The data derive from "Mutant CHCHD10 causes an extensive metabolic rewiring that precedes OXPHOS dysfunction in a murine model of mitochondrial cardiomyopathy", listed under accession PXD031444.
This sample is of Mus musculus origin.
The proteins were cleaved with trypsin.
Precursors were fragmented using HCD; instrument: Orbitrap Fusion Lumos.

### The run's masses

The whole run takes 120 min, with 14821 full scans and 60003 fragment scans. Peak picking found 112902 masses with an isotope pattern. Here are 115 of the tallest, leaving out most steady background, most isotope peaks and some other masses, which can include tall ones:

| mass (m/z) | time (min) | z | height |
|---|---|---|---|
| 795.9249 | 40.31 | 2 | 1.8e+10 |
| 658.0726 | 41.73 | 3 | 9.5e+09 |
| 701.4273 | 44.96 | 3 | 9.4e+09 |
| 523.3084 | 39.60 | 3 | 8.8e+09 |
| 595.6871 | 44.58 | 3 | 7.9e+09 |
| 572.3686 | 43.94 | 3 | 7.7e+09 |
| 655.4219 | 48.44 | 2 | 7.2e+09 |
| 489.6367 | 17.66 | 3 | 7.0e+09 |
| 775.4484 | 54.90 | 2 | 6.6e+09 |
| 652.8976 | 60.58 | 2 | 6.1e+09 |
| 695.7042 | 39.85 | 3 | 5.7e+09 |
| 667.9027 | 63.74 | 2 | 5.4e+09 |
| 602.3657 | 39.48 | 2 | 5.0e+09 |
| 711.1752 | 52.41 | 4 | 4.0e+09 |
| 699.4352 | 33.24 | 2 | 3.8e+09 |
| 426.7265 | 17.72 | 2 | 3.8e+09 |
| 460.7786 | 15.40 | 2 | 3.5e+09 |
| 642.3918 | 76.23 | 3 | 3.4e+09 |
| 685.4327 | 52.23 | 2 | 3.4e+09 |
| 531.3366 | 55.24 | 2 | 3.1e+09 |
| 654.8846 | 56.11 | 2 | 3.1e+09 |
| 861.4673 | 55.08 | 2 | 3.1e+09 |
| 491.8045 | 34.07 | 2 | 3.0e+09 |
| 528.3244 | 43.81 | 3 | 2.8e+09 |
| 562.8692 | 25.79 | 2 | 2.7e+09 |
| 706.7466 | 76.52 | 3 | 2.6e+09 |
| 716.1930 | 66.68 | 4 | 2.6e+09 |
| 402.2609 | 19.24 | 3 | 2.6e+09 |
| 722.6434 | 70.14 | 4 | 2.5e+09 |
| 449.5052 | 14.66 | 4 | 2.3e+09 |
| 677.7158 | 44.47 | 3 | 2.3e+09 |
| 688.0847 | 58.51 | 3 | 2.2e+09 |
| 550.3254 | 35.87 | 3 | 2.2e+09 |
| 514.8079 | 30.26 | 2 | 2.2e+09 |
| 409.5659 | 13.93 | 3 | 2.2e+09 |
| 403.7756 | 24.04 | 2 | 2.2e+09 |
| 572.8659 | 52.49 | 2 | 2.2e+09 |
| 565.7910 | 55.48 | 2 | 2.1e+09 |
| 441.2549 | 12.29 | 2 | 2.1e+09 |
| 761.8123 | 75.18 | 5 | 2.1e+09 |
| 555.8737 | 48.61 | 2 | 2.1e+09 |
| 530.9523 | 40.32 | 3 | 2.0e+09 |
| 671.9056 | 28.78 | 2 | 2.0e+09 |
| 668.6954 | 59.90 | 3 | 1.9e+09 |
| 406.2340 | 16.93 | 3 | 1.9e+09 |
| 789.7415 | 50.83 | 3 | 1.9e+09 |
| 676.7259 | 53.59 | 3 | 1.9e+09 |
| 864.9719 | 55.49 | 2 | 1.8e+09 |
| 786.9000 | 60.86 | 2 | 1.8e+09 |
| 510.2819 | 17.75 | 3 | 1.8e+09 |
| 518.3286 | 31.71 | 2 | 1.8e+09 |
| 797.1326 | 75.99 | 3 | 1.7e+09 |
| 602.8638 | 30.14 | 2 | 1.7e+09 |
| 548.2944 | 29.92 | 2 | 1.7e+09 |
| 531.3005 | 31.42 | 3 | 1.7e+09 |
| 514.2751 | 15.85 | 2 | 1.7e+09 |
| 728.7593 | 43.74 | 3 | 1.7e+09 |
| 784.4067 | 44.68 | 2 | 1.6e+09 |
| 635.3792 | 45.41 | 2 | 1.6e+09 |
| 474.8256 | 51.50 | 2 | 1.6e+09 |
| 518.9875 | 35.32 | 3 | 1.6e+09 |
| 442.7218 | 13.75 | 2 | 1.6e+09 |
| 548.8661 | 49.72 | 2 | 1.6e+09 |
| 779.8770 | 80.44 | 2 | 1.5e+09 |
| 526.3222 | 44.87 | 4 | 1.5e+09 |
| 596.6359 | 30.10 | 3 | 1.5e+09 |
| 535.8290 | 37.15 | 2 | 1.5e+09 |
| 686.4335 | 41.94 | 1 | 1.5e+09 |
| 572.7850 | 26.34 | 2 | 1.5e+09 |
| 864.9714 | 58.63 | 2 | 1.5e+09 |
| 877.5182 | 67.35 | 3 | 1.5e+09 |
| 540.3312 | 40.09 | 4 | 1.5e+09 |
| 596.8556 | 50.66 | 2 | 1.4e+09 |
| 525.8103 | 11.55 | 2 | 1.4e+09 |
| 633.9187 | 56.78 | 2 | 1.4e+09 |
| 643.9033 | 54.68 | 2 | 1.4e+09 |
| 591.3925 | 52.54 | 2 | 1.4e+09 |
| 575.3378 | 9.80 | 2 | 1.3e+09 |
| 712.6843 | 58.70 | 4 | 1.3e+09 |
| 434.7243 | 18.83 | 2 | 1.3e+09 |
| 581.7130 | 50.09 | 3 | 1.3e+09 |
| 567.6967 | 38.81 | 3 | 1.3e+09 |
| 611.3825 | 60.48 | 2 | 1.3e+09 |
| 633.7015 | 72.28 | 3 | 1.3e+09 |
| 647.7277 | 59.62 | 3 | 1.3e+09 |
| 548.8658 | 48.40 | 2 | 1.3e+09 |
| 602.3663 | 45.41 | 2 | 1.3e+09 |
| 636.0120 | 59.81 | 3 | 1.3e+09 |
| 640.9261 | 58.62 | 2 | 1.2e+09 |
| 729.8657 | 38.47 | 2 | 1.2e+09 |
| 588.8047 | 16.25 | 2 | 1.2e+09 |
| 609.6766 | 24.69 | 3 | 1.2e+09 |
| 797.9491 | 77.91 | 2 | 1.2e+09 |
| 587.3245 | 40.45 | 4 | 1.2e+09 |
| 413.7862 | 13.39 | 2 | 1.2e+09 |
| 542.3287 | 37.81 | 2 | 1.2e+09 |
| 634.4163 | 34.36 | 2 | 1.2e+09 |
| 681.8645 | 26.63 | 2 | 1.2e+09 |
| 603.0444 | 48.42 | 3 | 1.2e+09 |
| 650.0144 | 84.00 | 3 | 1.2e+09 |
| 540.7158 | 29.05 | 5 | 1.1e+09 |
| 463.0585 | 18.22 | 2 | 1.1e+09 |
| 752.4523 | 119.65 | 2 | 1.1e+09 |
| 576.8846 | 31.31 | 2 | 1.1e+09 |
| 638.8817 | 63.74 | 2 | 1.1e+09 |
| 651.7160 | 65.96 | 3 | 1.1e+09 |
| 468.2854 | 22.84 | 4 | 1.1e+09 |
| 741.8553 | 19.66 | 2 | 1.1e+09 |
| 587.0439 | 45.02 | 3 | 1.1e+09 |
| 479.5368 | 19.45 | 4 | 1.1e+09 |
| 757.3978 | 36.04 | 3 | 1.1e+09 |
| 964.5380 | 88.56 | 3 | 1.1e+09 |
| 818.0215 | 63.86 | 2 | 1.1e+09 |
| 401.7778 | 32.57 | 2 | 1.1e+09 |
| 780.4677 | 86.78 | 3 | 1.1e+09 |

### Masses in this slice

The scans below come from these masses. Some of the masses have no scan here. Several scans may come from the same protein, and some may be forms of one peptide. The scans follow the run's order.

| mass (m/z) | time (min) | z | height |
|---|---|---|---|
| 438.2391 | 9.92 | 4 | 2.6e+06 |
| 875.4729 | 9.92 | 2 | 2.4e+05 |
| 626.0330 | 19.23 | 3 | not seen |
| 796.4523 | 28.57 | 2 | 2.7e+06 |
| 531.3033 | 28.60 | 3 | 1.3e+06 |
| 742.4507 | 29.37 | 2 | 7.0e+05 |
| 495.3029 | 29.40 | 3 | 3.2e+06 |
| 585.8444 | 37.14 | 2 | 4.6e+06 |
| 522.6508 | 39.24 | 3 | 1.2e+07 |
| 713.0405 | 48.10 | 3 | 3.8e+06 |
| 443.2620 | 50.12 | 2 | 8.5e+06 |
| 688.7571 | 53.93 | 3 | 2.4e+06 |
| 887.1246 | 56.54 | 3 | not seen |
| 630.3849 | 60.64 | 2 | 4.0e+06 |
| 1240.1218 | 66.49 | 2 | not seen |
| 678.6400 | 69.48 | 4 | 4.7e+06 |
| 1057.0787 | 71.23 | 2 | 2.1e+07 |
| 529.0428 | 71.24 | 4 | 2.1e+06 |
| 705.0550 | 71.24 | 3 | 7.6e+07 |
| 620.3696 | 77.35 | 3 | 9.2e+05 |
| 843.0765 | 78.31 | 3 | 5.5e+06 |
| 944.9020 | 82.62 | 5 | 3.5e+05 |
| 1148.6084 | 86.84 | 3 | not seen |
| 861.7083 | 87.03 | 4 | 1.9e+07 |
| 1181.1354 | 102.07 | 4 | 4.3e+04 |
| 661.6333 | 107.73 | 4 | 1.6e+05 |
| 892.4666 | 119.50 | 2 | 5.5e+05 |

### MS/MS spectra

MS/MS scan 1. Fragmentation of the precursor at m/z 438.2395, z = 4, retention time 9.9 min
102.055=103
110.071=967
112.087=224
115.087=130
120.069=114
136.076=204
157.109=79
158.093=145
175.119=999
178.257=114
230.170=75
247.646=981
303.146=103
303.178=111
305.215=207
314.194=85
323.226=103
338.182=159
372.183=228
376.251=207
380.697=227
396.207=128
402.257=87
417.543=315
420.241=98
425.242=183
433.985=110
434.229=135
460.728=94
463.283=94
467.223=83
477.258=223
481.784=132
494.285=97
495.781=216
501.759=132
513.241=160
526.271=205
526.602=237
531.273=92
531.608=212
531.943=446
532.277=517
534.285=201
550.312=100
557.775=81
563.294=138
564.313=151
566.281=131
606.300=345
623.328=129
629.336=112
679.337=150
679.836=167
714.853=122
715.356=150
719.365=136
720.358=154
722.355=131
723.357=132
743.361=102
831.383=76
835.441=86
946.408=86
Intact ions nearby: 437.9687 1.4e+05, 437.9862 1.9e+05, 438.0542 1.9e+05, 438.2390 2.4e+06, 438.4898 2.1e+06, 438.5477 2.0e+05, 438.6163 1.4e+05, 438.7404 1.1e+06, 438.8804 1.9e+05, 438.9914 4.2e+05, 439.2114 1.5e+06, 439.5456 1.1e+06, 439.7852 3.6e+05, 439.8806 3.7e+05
Rank 1: [+304.2071]-ASREEIHEYRR, 0.99
Labelled peaks: 175.119 (y1) | 494.285 (y3) | 247.646 (y3++) | 623.328 (y4) | 380.697 (y5++) | 501.759 (y7++) | 566.281 (y8++) | 376.251 (b1) | 463.283 (b2) | 495.781 (b6++) | 564.313 (b7++) | 157.109 (y1-H2O) | 158.093 (y1-NH3) | 314.194 (y2-NH3) | 477.258 (y3-NH3) | 606.300 (y4-NH3) | 743.361 (y5-NH3) | 372.183 (y5-NH3++) | 679.337 (y10-NH3++) | 433.985 (p-NH3++++) | 102.055 (imm(E)) | 110.071 (imm(H)) | 112.087 (imm(R-NH3)) | 136.076 (imm(Y)) | 305.215 (cleaved tag) | 679.836 (y10-NH3++ isotope)

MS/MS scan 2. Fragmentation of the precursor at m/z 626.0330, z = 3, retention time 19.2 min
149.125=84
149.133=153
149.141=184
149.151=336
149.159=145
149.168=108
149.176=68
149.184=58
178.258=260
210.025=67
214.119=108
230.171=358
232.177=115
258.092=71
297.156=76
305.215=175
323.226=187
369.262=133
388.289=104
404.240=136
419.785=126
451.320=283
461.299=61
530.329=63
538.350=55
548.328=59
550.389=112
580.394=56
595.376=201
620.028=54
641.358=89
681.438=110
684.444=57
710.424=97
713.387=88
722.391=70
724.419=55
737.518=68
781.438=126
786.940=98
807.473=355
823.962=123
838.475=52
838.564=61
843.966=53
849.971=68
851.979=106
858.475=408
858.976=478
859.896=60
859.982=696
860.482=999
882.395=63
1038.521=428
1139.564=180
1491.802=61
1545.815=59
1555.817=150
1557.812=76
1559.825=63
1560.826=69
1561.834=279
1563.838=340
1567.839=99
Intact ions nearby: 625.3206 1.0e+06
Rank 1: [+304.2071]-K[+304.2071]TPC[+57.0215]GEGSK[+304.2071], 0.99
Labelled peaks: 451.320 (y1) | 538.350 (y2) | 595.376 (y3) | 724.419 (y4) | 781.438 (y5) | 1038.521 (y7) | 1139.564 (y8) | 737.518 (b1) | 369.262 (b1++) | 838.564 (b2) | 419.785 (b2++) | 548.328 (b4++) | 641.358 (b6++) | 713.387 (b8++) | 620.028 (p-H2O+++) | 305.215 (cleaved tag)

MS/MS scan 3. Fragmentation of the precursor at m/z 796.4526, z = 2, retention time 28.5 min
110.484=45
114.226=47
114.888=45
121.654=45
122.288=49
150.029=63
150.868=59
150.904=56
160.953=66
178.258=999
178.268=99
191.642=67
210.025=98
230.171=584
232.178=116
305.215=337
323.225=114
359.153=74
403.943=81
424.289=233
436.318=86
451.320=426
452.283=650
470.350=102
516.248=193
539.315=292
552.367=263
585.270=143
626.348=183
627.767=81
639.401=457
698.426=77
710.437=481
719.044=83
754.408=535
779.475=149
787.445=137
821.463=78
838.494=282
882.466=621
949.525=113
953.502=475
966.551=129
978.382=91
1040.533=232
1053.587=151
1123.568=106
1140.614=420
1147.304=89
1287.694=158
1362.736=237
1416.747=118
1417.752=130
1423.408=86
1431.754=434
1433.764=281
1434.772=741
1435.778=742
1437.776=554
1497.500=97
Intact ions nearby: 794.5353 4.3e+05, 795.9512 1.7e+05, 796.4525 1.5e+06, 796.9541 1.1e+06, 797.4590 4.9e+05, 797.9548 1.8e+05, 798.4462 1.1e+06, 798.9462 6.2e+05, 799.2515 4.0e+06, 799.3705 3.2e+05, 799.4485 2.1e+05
Rank 1: [+304.2071]-FSSQQASTK[+304.2071], 0.99
Labelled peaks: 451.320 (y1) | 552.367 (y2) | 639.401 (y3) | 710.437 (y4) | 838.494 (y5) | 966.551 (y6) | 1053.587 (y7) | 1140.614 (y8) | 452.283 (b1) | 539.315 (b2) | 626.348 (b3) | 754.408 (b4) | 882.466 (b5) | 953.502 (b6) | 1040.533 (b7) | 821.463 (y5-NH3) | 949.525 (y6-NH3) | 1123.568 (b8-H2O) | 424.289 (a1) | 787.445 (p-H2O++) | 305.215 (cleaved tag)

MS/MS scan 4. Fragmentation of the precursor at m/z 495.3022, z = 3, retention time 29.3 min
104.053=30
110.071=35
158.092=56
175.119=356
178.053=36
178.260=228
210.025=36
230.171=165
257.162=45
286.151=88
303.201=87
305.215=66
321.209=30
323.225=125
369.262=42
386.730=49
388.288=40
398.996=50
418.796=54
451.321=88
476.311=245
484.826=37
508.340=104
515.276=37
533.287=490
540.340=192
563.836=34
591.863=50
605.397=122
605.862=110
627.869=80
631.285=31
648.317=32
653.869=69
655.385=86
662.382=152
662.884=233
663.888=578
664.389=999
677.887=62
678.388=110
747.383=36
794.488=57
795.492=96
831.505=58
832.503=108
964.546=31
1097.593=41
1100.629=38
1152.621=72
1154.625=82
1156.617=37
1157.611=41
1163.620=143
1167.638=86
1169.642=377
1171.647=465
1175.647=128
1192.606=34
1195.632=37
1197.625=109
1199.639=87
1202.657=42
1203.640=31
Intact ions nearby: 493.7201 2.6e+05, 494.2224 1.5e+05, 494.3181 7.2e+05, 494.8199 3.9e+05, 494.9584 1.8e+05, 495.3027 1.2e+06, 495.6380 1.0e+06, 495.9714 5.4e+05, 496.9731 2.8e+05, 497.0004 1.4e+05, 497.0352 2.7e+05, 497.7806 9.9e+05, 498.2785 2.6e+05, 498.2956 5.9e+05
Rank 1: [+304.2071]-K[+304.2071]VDQMVR, 0.99
Labelled peaks: 175.119 (y1) | 533.287 (y4) | 648.317 (y5) | 747.383 (y6) | 369.262 (b1++) | 418.796 (b2++) | 476.311 (b3++) | 540.340 (b4++) | 605.862 (b5++) | 158.092 (y1-NH3) | 257.162 (y2-NH3) | 515.276 (y4-H2O) | 631.285 (y5-NH3) | 104.053 (imm(M)) | 305.215 (cleaved tag)

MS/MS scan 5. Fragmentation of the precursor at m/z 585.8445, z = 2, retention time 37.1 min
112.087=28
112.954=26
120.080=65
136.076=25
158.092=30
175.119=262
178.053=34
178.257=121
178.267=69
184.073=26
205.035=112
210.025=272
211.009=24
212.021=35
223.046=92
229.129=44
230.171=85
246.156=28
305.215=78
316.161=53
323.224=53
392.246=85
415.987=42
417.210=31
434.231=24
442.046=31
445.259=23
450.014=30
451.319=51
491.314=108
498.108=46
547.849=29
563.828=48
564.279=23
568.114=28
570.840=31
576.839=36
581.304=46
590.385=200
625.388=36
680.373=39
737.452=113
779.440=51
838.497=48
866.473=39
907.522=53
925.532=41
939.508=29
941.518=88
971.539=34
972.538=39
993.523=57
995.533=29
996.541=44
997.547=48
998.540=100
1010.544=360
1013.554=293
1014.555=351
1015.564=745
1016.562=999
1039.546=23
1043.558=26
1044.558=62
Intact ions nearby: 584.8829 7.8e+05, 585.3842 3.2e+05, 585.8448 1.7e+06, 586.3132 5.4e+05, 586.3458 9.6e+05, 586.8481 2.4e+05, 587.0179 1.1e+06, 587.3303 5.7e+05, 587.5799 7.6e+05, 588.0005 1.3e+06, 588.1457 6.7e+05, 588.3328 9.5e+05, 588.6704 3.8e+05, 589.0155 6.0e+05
Rank 1: [+304.2071]-SVVFTSAR, 0.99
Labelled peaks: 175.119 (y1) | 246.156 (y2) | 434.231 (y4) | 581.304 (y5) | 680.373 (y6) | 779.440 (y7) | 392.246 (b1) | 491.314 (b2) | 590.385 (b3) | 737.452 (b4) | 838.497 (b5) | 925.532 (b6) | 158.092 (y1-NH3) | 229.129 (y2-NH3) | 316.161 (y3-NH3) | 417.210 (y4-NH3) | 564.279 (y5-NH3) | 907.522 (b6-H2O) | 576.839 (p-H2O++) | 112.087 (imm(R-NH3)) | 120.080 (imm(F)) | 305.215 (cleaved tag)

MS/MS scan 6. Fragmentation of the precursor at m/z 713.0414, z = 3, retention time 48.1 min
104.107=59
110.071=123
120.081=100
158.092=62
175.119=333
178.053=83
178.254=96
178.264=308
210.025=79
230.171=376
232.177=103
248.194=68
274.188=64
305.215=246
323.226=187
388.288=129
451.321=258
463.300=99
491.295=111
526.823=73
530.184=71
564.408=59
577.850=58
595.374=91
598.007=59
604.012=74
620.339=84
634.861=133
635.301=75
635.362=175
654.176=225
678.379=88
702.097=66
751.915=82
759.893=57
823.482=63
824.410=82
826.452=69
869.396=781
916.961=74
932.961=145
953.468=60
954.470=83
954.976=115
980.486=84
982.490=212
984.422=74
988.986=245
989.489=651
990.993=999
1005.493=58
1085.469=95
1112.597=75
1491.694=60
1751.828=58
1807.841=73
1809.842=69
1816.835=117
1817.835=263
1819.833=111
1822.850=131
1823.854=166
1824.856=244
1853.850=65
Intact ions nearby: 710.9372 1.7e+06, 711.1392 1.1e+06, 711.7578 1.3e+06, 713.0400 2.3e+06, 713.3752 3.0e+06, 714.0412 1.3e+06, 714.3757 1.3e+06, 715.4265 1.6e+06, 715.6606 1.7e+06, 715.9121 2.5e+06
Rank 1: [+304.2071]-WEK[+304.2071]TDSFSC[+57.0215]NVR, 0.99
Labelled peaks: 175.119 (y1) | 274.188 (y2) | 635.301 (y5) | 869.396 (y7) | 984.422 (y8) | 1085.469 (y9) | 491.295 (b1) | 620.339 (b2) | 526.823 (b3++) | 634.861 (b5++) | 678.379 (b6++) | 751.915 (b7++) | 158.092 (y1-NH3) | 463.300 (a1) | 120.081 (imm(F)) | 305.215 (cleaved tag) | 635.362 (b5++ isotope)

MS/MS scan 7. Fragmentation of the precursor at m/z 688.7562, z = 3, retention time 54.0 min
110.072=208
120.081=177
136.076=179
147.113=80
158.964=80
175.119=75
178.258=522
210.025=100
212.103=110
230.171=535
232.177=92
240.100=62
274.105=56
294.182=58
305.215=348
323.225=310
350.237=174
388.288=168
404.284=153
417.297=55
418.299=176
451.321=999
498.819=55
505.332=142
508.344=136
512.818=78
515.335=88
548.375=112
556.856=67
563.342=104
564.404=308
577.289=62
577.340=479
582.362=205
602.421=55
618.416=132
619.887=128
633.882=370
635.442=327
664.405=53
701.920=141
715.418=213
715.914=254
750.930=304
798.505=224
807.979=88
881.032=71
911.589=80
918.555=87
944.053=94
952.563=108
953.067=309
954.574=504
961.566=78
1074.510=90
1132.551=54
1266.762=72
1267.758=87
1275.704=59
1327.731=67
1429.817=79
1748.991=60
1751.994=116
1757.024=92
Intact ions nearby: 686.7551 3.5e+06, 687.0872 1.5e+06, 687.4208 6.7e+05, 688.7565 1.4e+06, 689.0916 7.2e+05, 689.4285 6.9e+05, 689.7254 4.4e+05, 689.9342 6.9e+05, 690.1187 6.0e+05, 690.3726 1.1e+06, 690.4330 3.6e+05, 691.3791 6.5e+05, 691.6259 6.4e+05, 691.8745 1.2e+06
Rank 1: [+304.2071]-K[+304.2071]GTEELYAIK[+304.2071], 0.99
Labelled peaks: 451.321 (y1) | 564.404 (y2) | 635.442 (y3) | 798.505 (y4) | 911.589 (y5) | 1327.731 (y9) | 512.818 (b4++) | 577.340 (b5++) | 1266.762 (b6) | 633.882 (b6++) | 1429.817 (b7) | 715.418 (b7++) | 750.930 (b8++) | 618.416 (y3-NH3) | 136.076 (imm(Y)) | 305.215 (cleaved tag) | 715.914 (b7++ isotope) | 1267.758 (b6 isotope)

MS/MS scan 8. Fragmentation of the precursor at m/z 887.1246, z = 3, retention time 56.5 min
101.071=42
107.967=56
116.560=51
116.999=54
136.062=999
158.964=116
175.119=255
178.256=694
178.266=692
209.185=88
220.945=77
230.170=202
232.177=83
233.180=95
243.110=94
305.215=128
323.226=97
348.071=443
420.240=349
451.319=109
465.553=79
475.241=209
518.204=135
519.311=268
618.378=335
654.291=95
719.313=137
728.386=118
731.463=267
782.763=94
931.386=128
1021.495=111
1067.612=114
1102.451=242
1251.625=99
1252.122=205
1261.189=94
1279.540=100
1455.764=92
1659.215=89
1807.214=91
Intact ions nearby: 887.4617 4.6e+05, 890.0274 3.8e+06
Rank 1: [+304.2071]-DVVIQDDDVEC[+57.0215]TMVEK[+304.2071]R, 0.90
Labelled peaks: 175.119 (y1) | 1067.612 (y6) | 1455.764 (y9) | 728.386 (y9++) | 1021.495 (y14++) | 420.240 (b1) | 519.311 (b2) | 618.378 (b3) | 731.463 (b4) | 101.071 (imm(Q)) | 305.215 (cleaved tag)

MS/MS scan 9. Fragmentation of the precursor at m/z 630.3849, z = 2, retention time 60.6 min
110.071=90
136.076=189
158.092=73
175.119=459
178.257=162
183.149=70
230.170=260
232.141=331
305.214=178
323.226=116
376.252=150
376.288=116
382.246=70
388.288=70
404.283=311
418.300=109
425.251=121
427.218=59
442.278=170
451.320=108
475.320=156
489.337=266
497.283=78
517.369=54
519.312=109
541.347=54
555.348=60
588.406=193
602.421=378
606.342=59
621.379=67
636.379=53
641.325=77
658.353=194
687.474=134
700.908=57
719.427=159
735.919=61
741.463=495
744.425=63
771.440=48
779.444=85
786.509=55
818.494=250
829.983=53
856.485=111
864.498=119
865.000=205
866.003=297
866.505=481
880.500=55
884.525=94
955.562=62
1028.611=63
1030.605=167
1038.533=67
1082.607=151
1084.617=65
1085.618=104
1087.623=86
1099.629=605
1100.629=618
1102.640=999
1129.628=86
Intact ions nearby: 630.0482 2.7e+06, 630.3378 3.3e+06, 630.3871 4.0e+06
Rank 1: [+304.2071]-ALIPSLEGR, 0.99
Labelled peaks: 175.119 (y1) | 232.141 (y2) | 658.353 (y6) | 771.440 (y7) | 884.525 (y8) | 376.252 (b1) | 489.337 (b2) | 602.421 (b3) | 786.509 (b5) | 158.092 (y1-NH3) | 641.325 (y6-NH3) | 866.505 (y8-H2O) | 621.379 (p-H2O++) | 427.218 (internal-PSLE) | 305.214 (cleaved tag)

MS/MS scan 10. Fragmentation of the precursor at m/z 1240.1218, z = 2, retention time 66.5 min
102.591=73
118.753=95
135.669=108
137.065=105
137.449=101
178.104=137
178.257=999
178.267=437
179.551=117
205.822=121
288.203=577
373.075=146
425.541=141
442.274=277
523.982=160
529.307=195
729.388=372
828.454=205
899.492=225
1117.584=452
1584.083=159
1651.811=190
Rank 1: [+304.2071]-HSAEVAGYQDSIGQLESDLR, 0.90
Labelled peaks: 288.203 (y2) | 1117.584 (y10) | 1651.811 (y15) | 442.274 (b1) | 529.307 (b2) | 729.388 (b4) | 828.454 (b5) | 899.492 (b6)

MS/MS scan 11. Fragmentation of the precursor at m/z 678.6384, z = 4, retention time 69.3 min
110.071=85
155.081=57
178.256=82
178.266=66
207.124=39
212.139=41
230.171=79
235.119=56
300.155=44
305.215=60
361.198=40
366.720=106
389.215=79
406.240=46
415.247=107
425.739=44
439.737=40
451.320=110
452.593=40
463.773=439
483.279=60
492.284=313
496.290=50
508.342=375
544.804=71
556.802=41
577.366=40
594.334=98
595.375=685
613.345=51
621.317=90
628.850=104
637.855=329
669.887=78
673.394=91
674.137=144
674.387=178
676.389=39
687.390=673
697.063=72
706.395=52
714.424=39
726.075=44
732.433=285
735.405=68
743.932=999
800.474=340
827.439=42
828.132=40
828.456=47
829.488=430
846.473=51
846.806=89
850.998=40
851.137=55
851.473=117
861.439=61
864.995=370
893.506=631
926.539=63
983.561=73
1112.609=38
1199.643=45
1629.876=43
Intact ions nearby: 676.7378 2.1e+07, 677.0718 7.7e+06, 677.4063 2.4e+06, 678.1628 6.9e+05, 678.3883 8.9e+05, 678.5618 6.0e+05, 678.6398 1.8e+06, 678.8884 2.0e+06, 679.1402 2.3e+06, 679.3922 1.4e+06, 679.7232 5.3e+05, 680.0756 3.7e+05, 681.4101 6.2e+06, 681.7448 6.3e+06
Rank 1: [+304.2071]-NSDRTPLVSVLLEGPPHSGK[+304.2071], 0.99
Labelled peaks: 451.320 (y1) | 508.342 (y2) | 595.375 (y3) | 732.433 (y4) | 366.720 (y4++) | 829.488 (y5) | 415.247 (y5++) | 926.539 (y6) | 463.773 (y6++) | 983.561 (y7) | 492.284 (y7++) | 1112.609 (y8) | 556.802 (y8++) | 613.345 (y9++) | 669.887 (y10++) | 621.317 (b3) | 389.215 (b4++) | 439.737 (b5++) | 544.804 (b7++) | 594.334 (b8++) | 637.855 (b9++) | 687.390 (b10++) | 743.932 (b11++) | 800.474 (b12++) | 864.995 (b13++) | 893.506 (b14++) | 706.395 (b17+++) | 735.405 (b18+++) | 577.366 (y3-H2O) | 714.424 (y4-H2O) | 406.240 (y5-H2O++) | 483.279 (y7-H2O++) | 861.439 (b5-NH3) | 628.850 (b9-H2O++) | 674.137 (p-H2O++++) | 674.387 (p-NH3++++) | 155.081 (internal-GP) | 207.124 (internal-PH-CO) | 235.119 (internal-PH) | 300.155 (internal-LEG) | 110.071 (imm(H)) | 305.215 (cleaved tag)

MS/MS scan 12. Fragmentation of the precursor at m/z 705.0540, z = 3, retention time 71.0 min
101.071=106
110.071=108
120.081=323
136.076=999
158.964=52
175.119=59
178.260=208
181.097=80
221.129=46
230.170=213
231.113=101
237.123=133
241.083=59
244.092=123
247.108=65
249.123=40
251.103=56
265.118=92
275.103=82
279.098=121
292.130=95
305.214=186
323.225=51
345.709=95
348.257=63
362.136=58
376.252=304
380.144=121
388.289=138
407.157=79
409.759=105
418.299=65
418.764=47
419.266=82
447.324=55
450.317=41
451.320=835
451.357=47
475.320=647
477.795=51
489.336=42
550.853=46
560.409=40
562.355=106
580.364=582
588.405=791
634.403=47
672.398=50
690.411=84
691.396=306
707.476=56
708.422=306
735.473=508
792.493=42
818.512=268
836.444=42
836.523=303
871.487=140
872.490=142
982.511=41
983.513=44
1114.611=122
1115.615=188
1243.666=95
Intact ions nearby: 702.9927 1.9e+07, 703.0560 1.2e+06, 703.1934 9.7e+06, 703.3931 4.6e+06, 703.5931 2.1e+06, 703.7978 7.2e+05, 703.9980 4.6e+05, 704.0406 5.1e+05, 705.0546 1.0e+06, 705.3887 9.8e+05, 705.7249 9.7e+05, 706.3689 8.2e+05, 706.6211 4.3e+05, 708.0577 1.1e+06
Rank 1: [+304.2071]-AVLFTYDQYQEK[+304.2071], 0.99
Labelled peaks: 451.320 (y1) | 580.364 (y2) | 708.422 (y3) | 871.487 (y4) | 376.252 (b1) | 475.320 (b2) | 588.405 (b3) | 735.473 (b4) | 836.523 (b5) | 1114.611 (b7) | 562.355 (y2-H2O) | 690.411 (y3-H2O) | 691.396 (y3-NH3) | 345.709 (y3-H2O++) | 982.511 (y5-NH3) | 818.512 (b5-H2O) | 348.257 (a1) | 447.324 (a2) | 560.409 (a3) | 707.476 (a4) | 221.129 (internal-FT-CO) | 231.113 (internal-FT-H2O) | 237.123 (internal-TY-CO) | 244.092 (internal-DQ) | 247.108 (internal-TY-H2O) | 249.123 (internal-FT) | 251.103 (internal-YD-CO) | 265.118 (internal-TY) | 279.098 (internal-YD) | 292.130 (internal-QY) | 362.136 (internal-TYD-H2O) | 380.144 (internal-TYD) | 407.157 (internal-YDQ) | 101.071 (imm(Q)) | 120.081 (imm(F)) | 136.076 (imm(Y)) | 305.214 (cleaved tag) | 872.490 (y4 isotope) | 983.513 (y5-NH3 isotope)

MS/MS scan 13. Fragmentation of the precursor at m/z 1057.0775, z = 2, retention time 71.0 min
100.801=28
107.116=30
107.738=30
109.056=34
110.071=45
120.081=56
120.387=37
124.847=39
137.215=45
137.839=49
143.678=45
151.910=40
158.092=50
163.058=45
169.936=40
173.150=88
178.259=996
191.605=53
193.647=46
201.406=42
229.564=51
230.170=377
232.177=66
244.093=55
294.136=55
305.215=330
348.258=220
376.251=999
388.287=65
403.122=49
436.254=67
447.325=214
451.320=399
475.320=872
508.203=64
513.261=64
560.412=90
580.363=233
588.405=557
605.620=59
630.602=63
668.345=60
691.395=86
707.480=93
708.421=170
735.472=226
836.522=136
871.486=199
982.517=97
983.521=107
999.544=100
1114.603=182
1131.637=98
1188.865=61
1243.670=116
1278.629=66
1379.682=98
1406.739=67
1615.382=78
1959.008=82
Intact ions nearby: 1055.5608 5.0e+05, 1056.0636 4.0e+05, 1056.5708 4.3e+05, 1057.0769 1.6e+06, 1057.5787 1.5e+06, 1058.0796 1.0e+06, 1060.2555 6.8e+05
Same neutral mass as scan 12, at another charge and at about the same time. The peaks in common include scan 12's b3, b4, b5, b7, y1, y2, y3 and y4.
Rank 1: [+304.2071]-AVLFTYDQYQEK[+304.2071], 0.99
Labelled peaks: 451.320 (y1) | 580.363 (y2) | 708.421 (y3) | 871.486 (y4) | 999.544 (y5) | 376.251 (b1) | 475.320 (b2) | 588.405 (b3) | 735.472 (b4) | 836.522 (b5) | 1114.603 (b7) | 691.395 (y3-NH3) | 982.517 (y5-NH3) | 348.258 (a1) | 447.325 (a2) | 560.412 (a3) | 707.480 (a4) | 244.093 (internal-DQ) | 508.203 (internal-TYDQ) | 120.081 (imm(F)) | 305.215 (cleaved tag) | 983.521 (y5-NH3 isotope)

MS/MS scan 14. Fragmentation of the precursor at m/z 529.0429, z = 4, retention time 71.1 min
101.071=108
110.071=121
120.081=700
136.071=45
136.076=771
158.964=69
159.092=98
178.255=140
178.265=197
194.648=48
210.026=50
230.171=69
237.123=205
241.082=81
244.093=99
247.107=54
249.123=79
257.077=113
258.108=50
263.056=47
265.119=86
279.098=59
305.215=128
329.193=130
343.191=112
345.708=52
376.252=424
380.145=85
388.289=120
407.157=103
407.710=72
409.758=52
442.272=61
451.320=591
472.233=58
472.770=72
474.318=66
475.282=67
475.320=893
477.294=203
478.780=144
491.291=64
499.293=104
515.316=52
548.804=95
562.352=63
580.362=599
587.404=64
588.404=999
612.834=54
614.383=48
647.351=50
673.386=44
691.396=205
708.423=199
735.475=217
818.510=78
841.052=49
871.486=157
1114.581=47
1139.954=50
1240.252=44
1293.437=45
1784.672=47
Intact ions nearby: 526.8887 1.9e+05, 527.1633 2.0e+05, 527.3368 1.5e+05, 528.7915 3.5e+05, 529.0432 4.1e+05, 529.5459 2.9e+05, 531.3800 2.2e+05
Same neutral mass as scan 13, at another charge and at about the same time. Recurring here: that scan's b1, b2, b3, b4, y1, y2, y3 and y4.
Rank 1: [+304.2071]-AVLFTYDQYQEK[+304.2071], 0.99
Labelled peaks: 451.320 (y1) | 580.362 (y2) | 708.423 (y3) | 871.486 (y4) | 376.252 (b1) | 475.320 (b2) | 588.404 (b3) | 735.475 (b4) | 562.352 (y2-H2O) | 691.396 (y3-NH3) | 345.708 (y3-H2O++) | 818.510 (b5-H2O) | 237.123 (internal-TY-CO) | 244.093 (internal-DQ) | 247.107 (internal-TY-H2O) | 249.123 (internal-FT) | 258.108 (internal-QE) | 265.119 (internal-TY) | 279.098 (internal-YD) | 380.145 (internal-TYD) | 407.157 (internal-YDQ) | 101.071 (imm(Q)) | 120.081 (imm(F)) | 136.076 (imm(Y)) | 305.215 (cleaved tag)

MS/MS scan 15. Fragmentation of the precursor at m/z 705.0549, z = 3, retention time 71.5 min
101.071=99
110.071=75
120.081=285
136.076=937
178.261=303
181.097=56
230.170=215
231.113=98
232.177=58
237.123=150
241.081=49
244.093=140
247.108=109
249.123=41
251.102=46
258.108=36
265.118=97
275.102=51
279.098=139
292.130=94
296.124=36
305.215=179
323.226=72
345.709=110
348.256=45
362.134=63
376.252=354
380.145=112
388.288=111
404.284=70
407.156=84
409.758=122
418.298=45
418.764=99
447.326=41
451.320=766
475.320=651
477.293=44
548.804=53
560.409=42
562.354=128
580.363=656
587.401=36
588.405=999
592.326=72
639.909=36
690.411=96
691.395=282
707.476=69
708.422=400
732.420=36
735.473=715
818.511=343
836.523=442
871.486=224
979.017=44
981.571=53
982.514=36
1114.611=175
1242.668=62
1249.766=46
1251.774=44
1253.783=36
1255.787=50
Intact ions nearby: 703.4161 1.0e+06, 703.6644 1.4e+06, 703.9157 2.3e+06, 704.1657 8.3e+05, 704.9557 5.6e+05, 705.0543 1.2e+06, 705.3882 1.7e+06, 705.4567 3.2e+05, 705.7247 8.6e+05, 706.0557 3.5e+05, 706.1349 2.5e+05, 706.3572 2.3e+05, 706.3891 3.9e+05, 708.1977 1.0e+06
Same neutral mass as scan 14, at another charge and at about the same time. Recurring here: that scan's b1, b2, b3, b4, y1, y2, y3 and y4.
Rank 1: [+304.2071]-AVLFTYDQYQEK[+304.2071], 0.99
Labelled peaks: 451.320 (y1) | 580.363 (y2) | 708.422 (y3) | 871.486 (y4) | 376.252 (b1) | 475.320 (b2) | 588.405 (b3) | 735.473 (b4) | 836.523 (b5) | 1114.611 (b7) | 1242.668 (b8) | 562.354 (y2-H2O) | 690.411 (y3-H2O) | 691.395 (y3-NH3) | 345.709 (y3-H2O++) | 982.514 (y5-NH3) | 818.511 (b5-H2O) | 981.571 (b6-H2O) | 348.256 (a1) | 447.326 (a2) | 560.409 (a3) | 707.476 (a4) | 231.113 (internal-FT-H2O) | 237.123 (internal-TY-CO) | 244.093 (internal-DQ) | 247.108 (internal-TY-H2O) | 249.123 (internal-FT) | 251.102 (internal-YD-CO) | 258.108 (internal-QE) | 265.118 (internal-TY) | 279.098 (internal-YD) | 292.130 (internal-QY) | 362.134 (internal-TYD-H2O) | 380.145 (internal-TYD) | 407.156 (internal-YDQ) | 101.071 (imm(Q)) | 120.081 (imm(F)) | 136.076 (imm(Y)) | 305.215 (cleaved tag)

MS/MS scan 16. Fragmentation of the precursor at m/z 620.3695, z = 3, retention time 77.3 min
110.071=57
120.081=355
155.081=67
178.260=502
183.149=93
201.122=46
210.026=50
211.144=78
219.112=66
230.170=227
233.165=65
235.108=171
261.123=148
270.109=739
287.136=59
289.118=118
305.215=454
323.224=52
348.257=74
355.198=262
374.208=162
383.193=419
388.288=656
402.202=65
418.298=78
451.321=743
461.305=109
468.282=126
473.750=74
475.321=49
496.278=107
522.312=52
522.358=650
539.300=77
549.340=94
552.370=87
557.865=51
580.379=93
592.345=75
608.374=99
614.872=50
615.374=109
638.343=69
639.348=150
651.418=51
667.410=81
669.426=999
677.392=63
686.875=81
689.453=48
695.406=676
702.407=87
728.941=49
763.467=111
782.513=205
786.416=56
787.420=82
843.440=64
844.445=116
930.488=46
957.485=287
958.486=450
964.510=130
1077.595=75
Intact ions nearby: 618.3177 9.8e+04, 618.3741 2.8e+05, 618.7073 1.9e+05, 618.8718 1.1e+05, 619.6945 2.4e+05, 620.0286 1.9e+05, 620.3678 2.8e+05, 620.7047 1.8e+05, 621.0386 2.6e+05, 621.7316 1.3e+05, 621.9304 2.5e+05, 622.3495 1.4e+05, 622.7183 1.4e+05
Rank 1: DFK[+304.2071]PGDLIFAK[+304.2071], 0.99
Labelled peaks: 451.321 (y1) | 522.358 (y2) | 669.426 (y3) | 782.513 (y4) | 695.406 (b3) | 964.510 (b6) | 1077.595 (b7) | 539.300 (b7++) | 651.418 (y3-H2O) | 677.392 (b3-H2O) | 473.750 (b6-H2O++) | 235.108 (a2) | 667.410 (a3) | 270.109 (internal-PGD) | 383.193 (internal-PGDL) | 496.278 (internal-PGDLI) | 702.407 (internal-K[+304.2071]PGD) | 120.081 (imm(F)) | 305.215 (cleaved tag)

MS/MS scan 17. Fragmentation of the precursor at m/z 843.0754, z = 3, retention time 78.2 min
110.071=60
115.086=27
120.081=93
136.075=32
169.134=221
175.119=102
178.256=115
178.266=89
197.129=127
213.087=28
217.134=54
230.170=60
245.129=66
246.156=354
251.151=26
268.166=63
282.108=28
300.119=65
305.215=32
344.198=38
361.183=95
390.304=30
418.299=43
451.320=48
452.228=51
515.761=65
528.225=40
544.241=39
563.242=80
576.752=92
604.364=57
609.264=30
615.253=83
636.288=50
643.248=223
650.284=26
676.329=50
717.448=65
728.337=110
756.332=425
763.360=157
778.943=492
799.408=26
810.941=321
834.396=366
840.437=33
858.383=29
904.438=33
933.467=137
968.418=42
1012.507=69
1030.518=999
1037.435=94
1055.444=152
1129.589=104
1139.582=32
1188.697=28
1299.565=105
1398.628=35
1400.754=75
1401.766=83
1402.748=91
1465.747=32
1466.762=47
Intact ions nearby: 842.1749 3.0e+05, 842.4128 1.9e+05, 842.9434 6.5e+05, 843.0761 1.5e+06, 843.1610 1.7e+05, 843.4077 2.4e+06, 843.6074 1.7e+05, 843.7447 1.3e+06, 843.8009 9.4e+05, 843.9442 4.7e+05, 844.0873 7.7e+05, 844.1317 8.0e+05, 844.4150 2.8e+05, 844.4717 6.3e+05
Rank 1: [+304.2071]-IC[+57.0215]ALDDHVC[+57.0215]M[+15.9949]AFAGLTADAR, 0.90
Labelled peaks: 175.119 (y1) | 246.156 (y2) | 361.183 (y3) | 1299.565 (y12) | 650.284 (y12++) | 1398.628 (y13) | 1055.444 (y19++) | 418.299 (b1) | 904.438 (y9-NH3) | 452.228 (y9-H2O++) | 390.304 (a1) | 110.071 (imm(H)) | 120.081 (imm(F)) | 305.215 (cleaved tag)

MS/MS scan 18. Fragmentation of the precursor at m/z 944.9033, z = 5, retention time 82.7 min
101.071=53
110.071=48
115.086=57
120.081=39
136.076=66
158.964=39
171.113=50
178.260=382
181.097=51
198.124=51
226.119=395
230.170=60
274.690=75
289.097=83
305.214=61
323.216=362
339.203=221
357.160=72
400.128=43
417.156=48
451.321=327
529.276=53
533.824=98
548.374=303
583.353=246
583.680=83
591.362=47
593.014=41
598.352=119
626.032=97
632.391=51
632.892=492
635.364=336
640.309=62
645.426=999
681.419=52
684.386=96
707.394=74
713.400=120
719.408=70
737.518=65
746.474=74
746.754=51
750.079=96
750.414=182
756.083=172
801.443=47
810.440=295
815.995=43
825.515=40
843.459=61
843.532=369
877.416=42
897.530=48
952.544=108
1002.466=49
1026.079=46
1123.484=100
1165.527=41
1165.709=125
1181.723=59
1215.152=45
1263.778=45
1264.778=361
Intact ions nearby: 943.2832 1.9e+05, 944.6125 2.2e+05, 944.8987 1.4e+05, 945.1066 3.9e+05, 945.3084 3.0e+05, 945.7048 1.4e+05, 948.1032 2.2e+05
Rank 1: [+304.2071]-K[+304.2071]AEEVVPPAMYQFSQYVC[+57.0215]QQTGLEM[+15.9949]PQLPTPPK[+304.2071], 0.50; [+304.2071]-K[+304.2071]AEEVVPPAM[+15.9949]YQFSQYVC[+57.0215]QQTGLEMPQLPTPPK[+304.2071], 0.40
Localization is not certain.
Labelled peaks (first sequence): 451.321 (y1) | 548.374 (y2) | 274.690 (y2++) | 645.426 (y3) | 323.216 (y3++) | 746.474 (y4) | 843.532 (y5) | 1181.723 (y8) | 591.362 (y8++) | 737.518 (b1) | 533.824 (b4++) | 1165.709 (b5) | 583.353 (b5++) | 1264.778 (b6) | 632.892 (b6++) | 681.419 (b7++) | 825.515 (y5-H2O) | 171.113 (internal-GL) | 198.124 (internal-PQ-CO) | 226.119 (internal-PQ) | 289.097 (internal-C[+57.0215]Q) | 339.203 (internal-PQL) | 417.156 (internal-C[+57.0215]QQ) | 101.071 (imm(Q)) | 120.081 (imm(F)) | 136.076 (imm(Y)) | 305.214 (cleaved tag)

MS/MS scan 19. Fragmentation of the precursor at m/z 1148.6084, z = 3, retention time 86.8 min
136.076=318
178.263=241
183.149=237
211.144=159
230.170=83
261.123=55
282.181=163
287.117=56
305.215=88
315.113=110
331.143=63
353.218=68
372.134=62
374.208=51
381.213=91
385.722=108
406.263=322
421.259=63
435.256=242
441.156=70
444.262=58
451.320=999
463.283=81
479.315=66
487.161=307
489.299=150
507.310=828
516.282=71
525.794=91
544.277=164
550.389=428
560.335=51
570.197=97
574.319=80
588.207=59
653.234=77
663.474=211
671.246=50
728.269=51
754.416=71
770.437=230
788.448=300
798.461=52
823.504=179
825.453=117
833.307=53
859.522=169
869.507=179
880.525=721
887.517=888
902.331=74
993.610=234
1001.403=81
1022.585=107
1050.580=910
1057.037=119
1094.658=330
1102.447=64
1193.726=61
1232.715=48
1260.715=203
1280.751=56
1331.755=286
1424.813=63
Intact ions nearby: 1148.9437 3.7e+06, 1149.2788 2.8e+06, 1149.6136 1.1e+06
Rank 1: [+304.2071]-TTPPSVYPLAPGC[+57.0215]GDTTGSSVTLGC[+57.0215]LVK[+304.2071], 0.99
Labelled peaks: 451.320 (y1) | 550.389 (y2) | 663.474 (y3) | 823.504 (y4) | 880.525 (y5) | 993.610 (y6) | 1094.658 (y7) | 1193.726 (y8) | 1280.751 (y9) | 1424.813 (y11) | 1057.037 (y18++) | 406.263 (b1) | 507.310 (b2) | 788.448 (b5) | 887.517 (b6) | 1050.580 (b7) | 1260.715 (b9) | 1331.755 (b10) | 489.299 (b2-H2O) | 770.437 (b5-H2O) | 869.507 (b6-H2O) | 479.315 (a2) | 859.522 (a6) | 1022.585 (a7) | 1232.715 (a9) | 183.149 (internal-PL-CO) | 211.144 (internal-PL) | 261.123 (internal-YP) | 282.181 (internal-PLA) | 315.113 (internal-PGC[+57.0215]) | 331.143 (internal-LGC[+57.0215]) | 372.134 (internal-PGC[+57.0215]G) | 374.208 (internal-YPL) | 381.213 (internal-PPSV) | 487.161 (internal-PGC[+57.0215]GD) | 544.277 (internal-PPSVY) | 588.207 (internal-PGC[+57.0215]GDT) | 136.076 (imm(Y)) | 305.215 (cleaved tag)

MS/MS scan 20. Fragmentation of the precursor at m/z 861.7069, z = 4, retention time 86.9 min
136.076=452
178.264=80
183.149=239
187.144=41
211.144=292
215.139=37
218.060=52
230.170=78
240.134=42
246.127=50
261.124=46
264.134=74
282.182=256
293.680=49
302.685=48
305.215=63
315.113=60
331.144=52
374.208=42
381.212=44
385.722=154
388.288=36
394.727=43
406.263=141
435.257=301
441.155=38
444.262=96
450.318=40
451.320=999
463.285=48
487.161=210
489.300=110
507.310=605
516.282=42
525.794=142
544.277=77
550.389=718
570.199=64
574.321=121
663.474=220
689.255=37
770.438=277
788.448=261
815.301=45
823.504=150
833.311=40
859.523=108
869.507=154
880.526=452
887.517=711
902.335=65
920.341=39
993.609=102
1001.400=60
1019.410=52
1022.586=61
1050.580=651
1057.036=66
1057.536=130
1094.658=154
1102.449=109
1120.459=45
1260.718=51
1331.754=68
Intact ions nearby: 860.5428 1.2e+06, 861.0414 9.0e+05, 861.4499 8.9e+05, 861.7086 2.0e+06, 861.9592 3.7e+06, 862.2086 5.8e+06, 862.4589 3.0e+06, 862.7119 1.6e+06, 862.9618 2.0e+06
Same neutral mass as scan 19, in a different charge state and at about the same time. The peaks in common include scan 19's y1, y2, y3, y4, y5, y6, y7 and y18++.
Rank 1: [+304.2071]-TTPPSVYPLAPGC[+57.0215]GDTTGSSVTLGC[+57.0215]LVK[+304.2071], 0.99
Labelled peaks: 451.320 (y1) | 550.389 (y2) | 663.474 (y3) | 823.504 (y4) | 880.526 (y5) | 993.609 (y6) | 1094.658 (y7) | 1057.036 (y18++) | 406.263 (b1) | 507.310 (b2) | 788.448 (b5) | 887.517 (b6) | 1050.580 (b7) | 1260.718 (b9) | 1331.754 (b10) | 489.300 (b2-H2O) | 770.438 (b5-H2O) | 869.507 (b6-H2O) | 859.523 (a6) | 1022.586 (a7) | 183.149 (internal-PL-CO) | 187.144 (internal-TL-CO) | 211.144 (internal-PL) | 215.139 (internal-TL) | 218.060 (internal-GC[+57.0215]) | 261.124 (internal-YP) | 282.182 (internal-PLA) | 315.113 (internal-PGC[+57.0215]) | 331.144 (internal-LGC[+57.0215]) | 374.208 (internal-YPL) | 381.212 (internal-PPSV) | 487.161 (internal-PGC[+57.0215]GD) | 544.277 (internal-PPSVY) | 136.076 (imm(Y)) | 305.215 (cleaved tag) | 1057.536 (y18++ isotope)

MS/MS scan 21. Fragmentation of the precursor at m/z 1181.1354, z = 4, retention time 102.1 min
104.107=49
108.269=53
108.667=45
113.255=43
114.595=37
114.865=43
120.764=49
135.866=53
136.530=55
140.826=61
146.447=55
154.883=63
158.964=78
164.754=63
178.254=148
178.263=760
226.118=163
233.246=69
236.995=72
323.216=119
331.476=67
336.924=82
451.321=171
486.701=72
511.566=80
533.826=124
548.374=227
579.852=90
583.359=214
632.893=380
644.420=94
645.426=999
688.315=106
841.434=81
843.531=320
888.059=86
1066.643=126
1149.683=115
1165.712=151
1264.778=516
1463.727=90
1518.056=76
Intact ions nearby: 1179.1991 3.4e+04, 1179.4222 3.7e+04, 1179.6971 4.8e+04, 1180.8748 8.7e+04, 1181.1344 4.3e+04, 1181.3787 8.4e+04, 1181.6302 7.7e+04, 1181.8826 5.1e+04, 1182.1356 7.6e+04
Rank 1: [+304.2071]-K[+304.2071]AEEVVPPAMYQFSQYVC[+57.0215]QQTGLEM[+15.9949]PQLPTPPK[+304.2071] at M+1, 0.35; [+304.2071]-K[+304.2071]AEEVVPPAM[+15.9949]YQFSQYVC[+57.0215]QQTGLEMPQLPTPPK[+304.2071] at M+1, 0.20; something else, 0.45
Localization is not certain.
Labelled peaks (first sequence): 451.321 (y1) | 548.374 (y2) | 645.426 (y3) | 323.216 (y3++) | 843.531 (y5) | 1066.643 (b4) | 533.826 (b4++) | 1165.712 (b5) | 583.359 (b5++) | 1264.778 (b6) | 632.893 (b6++) | 226.118 (internal-PQ) | 688.315 (internal-PPAMYQ)

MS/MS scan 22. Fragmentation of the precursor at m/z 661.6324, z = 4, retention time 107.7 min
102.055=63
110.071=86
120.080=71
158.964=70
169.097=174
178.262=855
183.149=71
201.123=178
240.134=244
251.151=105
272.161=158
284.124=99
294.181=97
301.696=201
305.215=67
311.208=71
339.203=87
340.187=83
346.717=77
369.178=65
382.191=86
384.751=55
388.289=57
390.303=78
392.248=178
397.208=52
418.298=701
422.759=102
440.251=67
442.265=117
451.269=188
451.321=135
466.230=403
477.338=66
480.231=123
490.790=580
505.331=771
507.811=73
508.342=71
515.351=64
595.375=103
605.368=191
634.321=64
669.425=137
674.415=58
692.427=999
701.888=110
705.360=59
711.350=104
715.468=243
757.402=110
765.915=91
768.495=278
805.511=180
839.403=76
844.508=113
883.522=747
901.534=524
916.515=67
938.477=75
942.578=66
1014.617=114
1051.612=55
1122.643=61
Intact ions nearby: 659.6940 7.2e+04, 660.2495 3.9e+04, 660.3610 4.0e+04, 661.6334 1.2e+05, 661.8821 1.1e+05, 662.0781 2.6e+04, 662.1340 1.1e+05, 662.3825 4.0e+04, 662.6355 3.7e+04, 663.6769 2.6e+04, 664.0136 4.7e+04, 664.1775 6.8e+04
Rank 1: [+304.2071]-SIPLEGLVQSELMHLPSGK[+304.2071], 0.99
Labelled peaks: 451.321 (y1) | 508.342 (y2) | 595.375 (y3) | 692.427 (y4) | 346.717 (y4++) | 805.511 (y5) | 942.578 (y6) | 701.888 (y10++) | 765.915 (y11++) | 392.248 (b1) | 505.331 (b2) | 715.468 (b4) | 844.508 (b5) | 901.534 (b6) | 1014.617 (b7) | 674.415 (y4-H2O) | 757.402 (y11-NH3++) | 883.522 (b6-H2O) | 477.338 (a2) | 251.151 (internal-HL) | 340.187 (internal-PLE) | 382.191 (internal-LMH) | 397.208 (internal-PLEG) | 102.055 (imm(E)) | 110.071 (imm(H)) | 305.215 (cleaved tag)

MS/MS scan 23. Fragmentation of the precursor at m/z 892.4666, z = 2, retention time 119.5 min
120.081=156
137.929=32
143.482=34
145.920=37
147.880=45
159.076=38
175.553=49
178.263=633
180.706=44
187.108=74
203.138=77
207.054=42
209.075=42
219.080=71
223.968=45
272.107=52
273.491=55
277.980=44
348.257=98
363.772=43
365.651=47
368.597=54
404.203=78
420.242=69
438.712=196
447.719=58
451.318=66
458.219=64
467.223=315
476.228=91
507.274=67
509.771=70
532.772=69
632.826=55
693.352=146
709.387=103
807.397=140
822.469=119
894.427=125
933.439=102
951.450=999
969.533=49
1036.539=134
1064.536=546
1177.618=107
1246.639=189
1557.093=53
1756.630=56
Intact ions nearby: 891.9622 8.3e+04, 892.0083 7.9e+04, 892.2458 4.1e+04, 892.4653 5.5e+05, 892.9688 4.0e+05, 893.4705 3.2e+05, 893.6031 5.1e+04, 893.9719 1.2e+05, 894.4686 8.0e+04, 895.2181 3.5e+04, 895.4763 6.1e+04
Rank 1: [+304.2071]-DSWNSGIISVMSAL, 0.99
Labelled peaks: 203.138 (y2) | 420.242 (b1) | 507.274 (b2) | 693.352 (b3) | 807.397 (b4) | 894.427 (b5) | 951.450 (b6) | 1064.536 (b7) | 1177.618 (b8) | 933.439 (b6-H2O) | 1246.639 (b9-H2O) | 1036.539 (a7) | 159.076 (internal-SA) | 187.108 (internal-SV) | 219.080 (internal-MS)

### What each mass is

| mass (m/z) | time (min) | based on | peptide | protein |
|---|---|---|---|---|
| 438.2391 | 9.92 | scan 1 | [+304.2071]-ASREEIHEYRR | Ina |
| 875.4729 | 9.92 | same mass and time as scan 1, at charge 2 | [+304.2071]-ASREEIHEYRR | Ina |
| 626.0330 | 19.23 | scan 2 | [+304.2071]-K[+304.2071]TPC[+57.0215]GEGSK[+304.2071] | Rps20 |
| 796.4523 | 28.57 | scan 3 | [+304.2071]-FSSQQASTK[+304.2071] | Psip1 |
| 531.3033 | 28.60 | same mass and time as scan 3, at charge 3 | [+304.2071]-FSSQQASTK[+304.2071] | Psip1 |
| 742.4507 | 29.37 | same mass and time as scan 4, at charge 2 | [+304.2071]-K[+304.2071]VDQMVR | Man2b1 |
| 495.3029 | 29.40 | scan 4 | [+304.2071]-K[+304.2071]VDQMVR | Man2b1 |
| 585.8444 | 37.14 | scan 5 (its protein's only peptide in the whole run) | [+304.2071]-SVVFTSAR | Ca14 (rests on one peptide) |
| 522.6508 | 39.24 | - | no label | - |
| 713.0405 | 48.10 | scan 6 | [+304.2071]-WEK[+304.2071]TDSFSC[+57.0215]NVR | Ighg2b |
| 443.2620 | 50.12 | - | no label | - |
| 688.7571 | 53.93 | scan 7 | [+304.2071]-K[+304.2071]GTEELYAIK[+304.2071] | Prkca |
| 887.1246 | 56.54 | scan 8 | [+304.2071]-DVVIQDDDVEC[+57.0215]TMVEK[+304.2071]R | Prkca (or a close relative) |
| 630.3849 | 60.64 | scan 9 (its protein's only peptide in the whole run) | [+304.2071]-ALIPSLEGR | Polr2d (rests on one peptide) |
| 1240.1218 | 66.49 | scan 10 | [+304.2071]-HSAEVAGYQDSIGQLESDLR | Ina |
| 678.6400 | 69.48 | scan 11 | [+304.2071]-NSDRTPLVSVLLEGPPHSGK[+304.2071] | Nsf |
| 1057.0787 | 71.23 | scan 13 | [+304.2071]-AVLFTYDQYQEK[+304.2071] | Adipoq |
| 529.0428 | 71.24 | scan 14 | [+304.2071]-AVLFTYDQYQEK[+304.2071] | Adipoq |
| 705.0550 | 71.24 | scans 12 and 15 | [+304.2071]-AVLFTYDQYQEK[+304.2071] | Adipoq |
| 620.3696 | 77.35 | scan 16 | DFK[+304.2071]PGDLIFAK[+304.2071] | Psip1 |
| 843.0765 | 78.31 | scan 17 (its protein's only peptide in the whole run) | [+304.2071]-IC[+57.0215]ALDDHVC[+57.0215]M[+15.9949]AFAGLTADAR | Psma8 (rests on one peptide) |
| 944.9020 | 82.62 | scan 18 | [+304.2071]-K[+304.2071]AEEVVPPAMYQFSQYVC[+57.0215]QQTGLEM[+15.9949]PQLPTPPK[+304.2071] (site uncertain) | Micos13 |
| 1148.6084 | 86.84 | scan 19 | [+304.2071]-TTPPSVYPLAPGC[+57.0215]GDTTGSSVTLGC[+57.0215]LVK[+304.2071] | Ighg2b |
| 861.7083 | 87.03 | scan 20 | [+304.2071]-TTPPSVYPLAPGC[+57.0215]GDTTGSSVTLGC[+57.0215]LVK[+304.2071] | Ighg2b |
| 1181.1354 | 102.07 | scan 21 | [+304.2071]-K[+304.2071]AEEVVPPAMYQFSQYVC[+57.0215]QQTGLEM[+15.9949]PQLPTPPK[+304.2071] at M+1 (only a guess) | Micos13, if the peptide is right |
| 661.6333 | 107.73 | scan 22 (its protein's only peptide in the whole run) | [+304.2071]-SIPLEGLVQSELMHLPSGK[+304.2071] | Farsa (rests on one peptide) |
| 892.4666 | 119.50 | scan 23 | [+304.2071]-DSWNSGIISVMSAL | Micos13 |

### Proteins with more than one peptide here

- Scans 1 and 10: 2 peptides of Alpha-internexin (Ina, P46660). These scans cover residues 307-317 and 347-366 of its 501 residues.
- Scans 3 and 16: 2 peptides of PC4 and SFRS1-interacting protein (Psip1, Q99JF8). These scans cover residues 4-14 and 92-100 of its 528 residues.
- Scans 6, 19 and 20: 2 peptides of Immunoglobulin heavy constant gamma 2B (Ighg2b, P01867). These scans cover residues 2-29 and 305-316 of its 404 residues.
- Scans 7 and 8: 2 peptides of Protein kinase C alpha type (Prkca, P20444). These scans cover residues 359-368 and 373-389 of its 672 residues. 1 of the peptides could also come from a close relative.
- Scans 18 and 23: 2 peptides of MICOS complex subunit MIC13 (Micos13, Q8R404). These scans cover residues 43-75 and 83-96 of its 119 residues. Scan 21 may belong here too.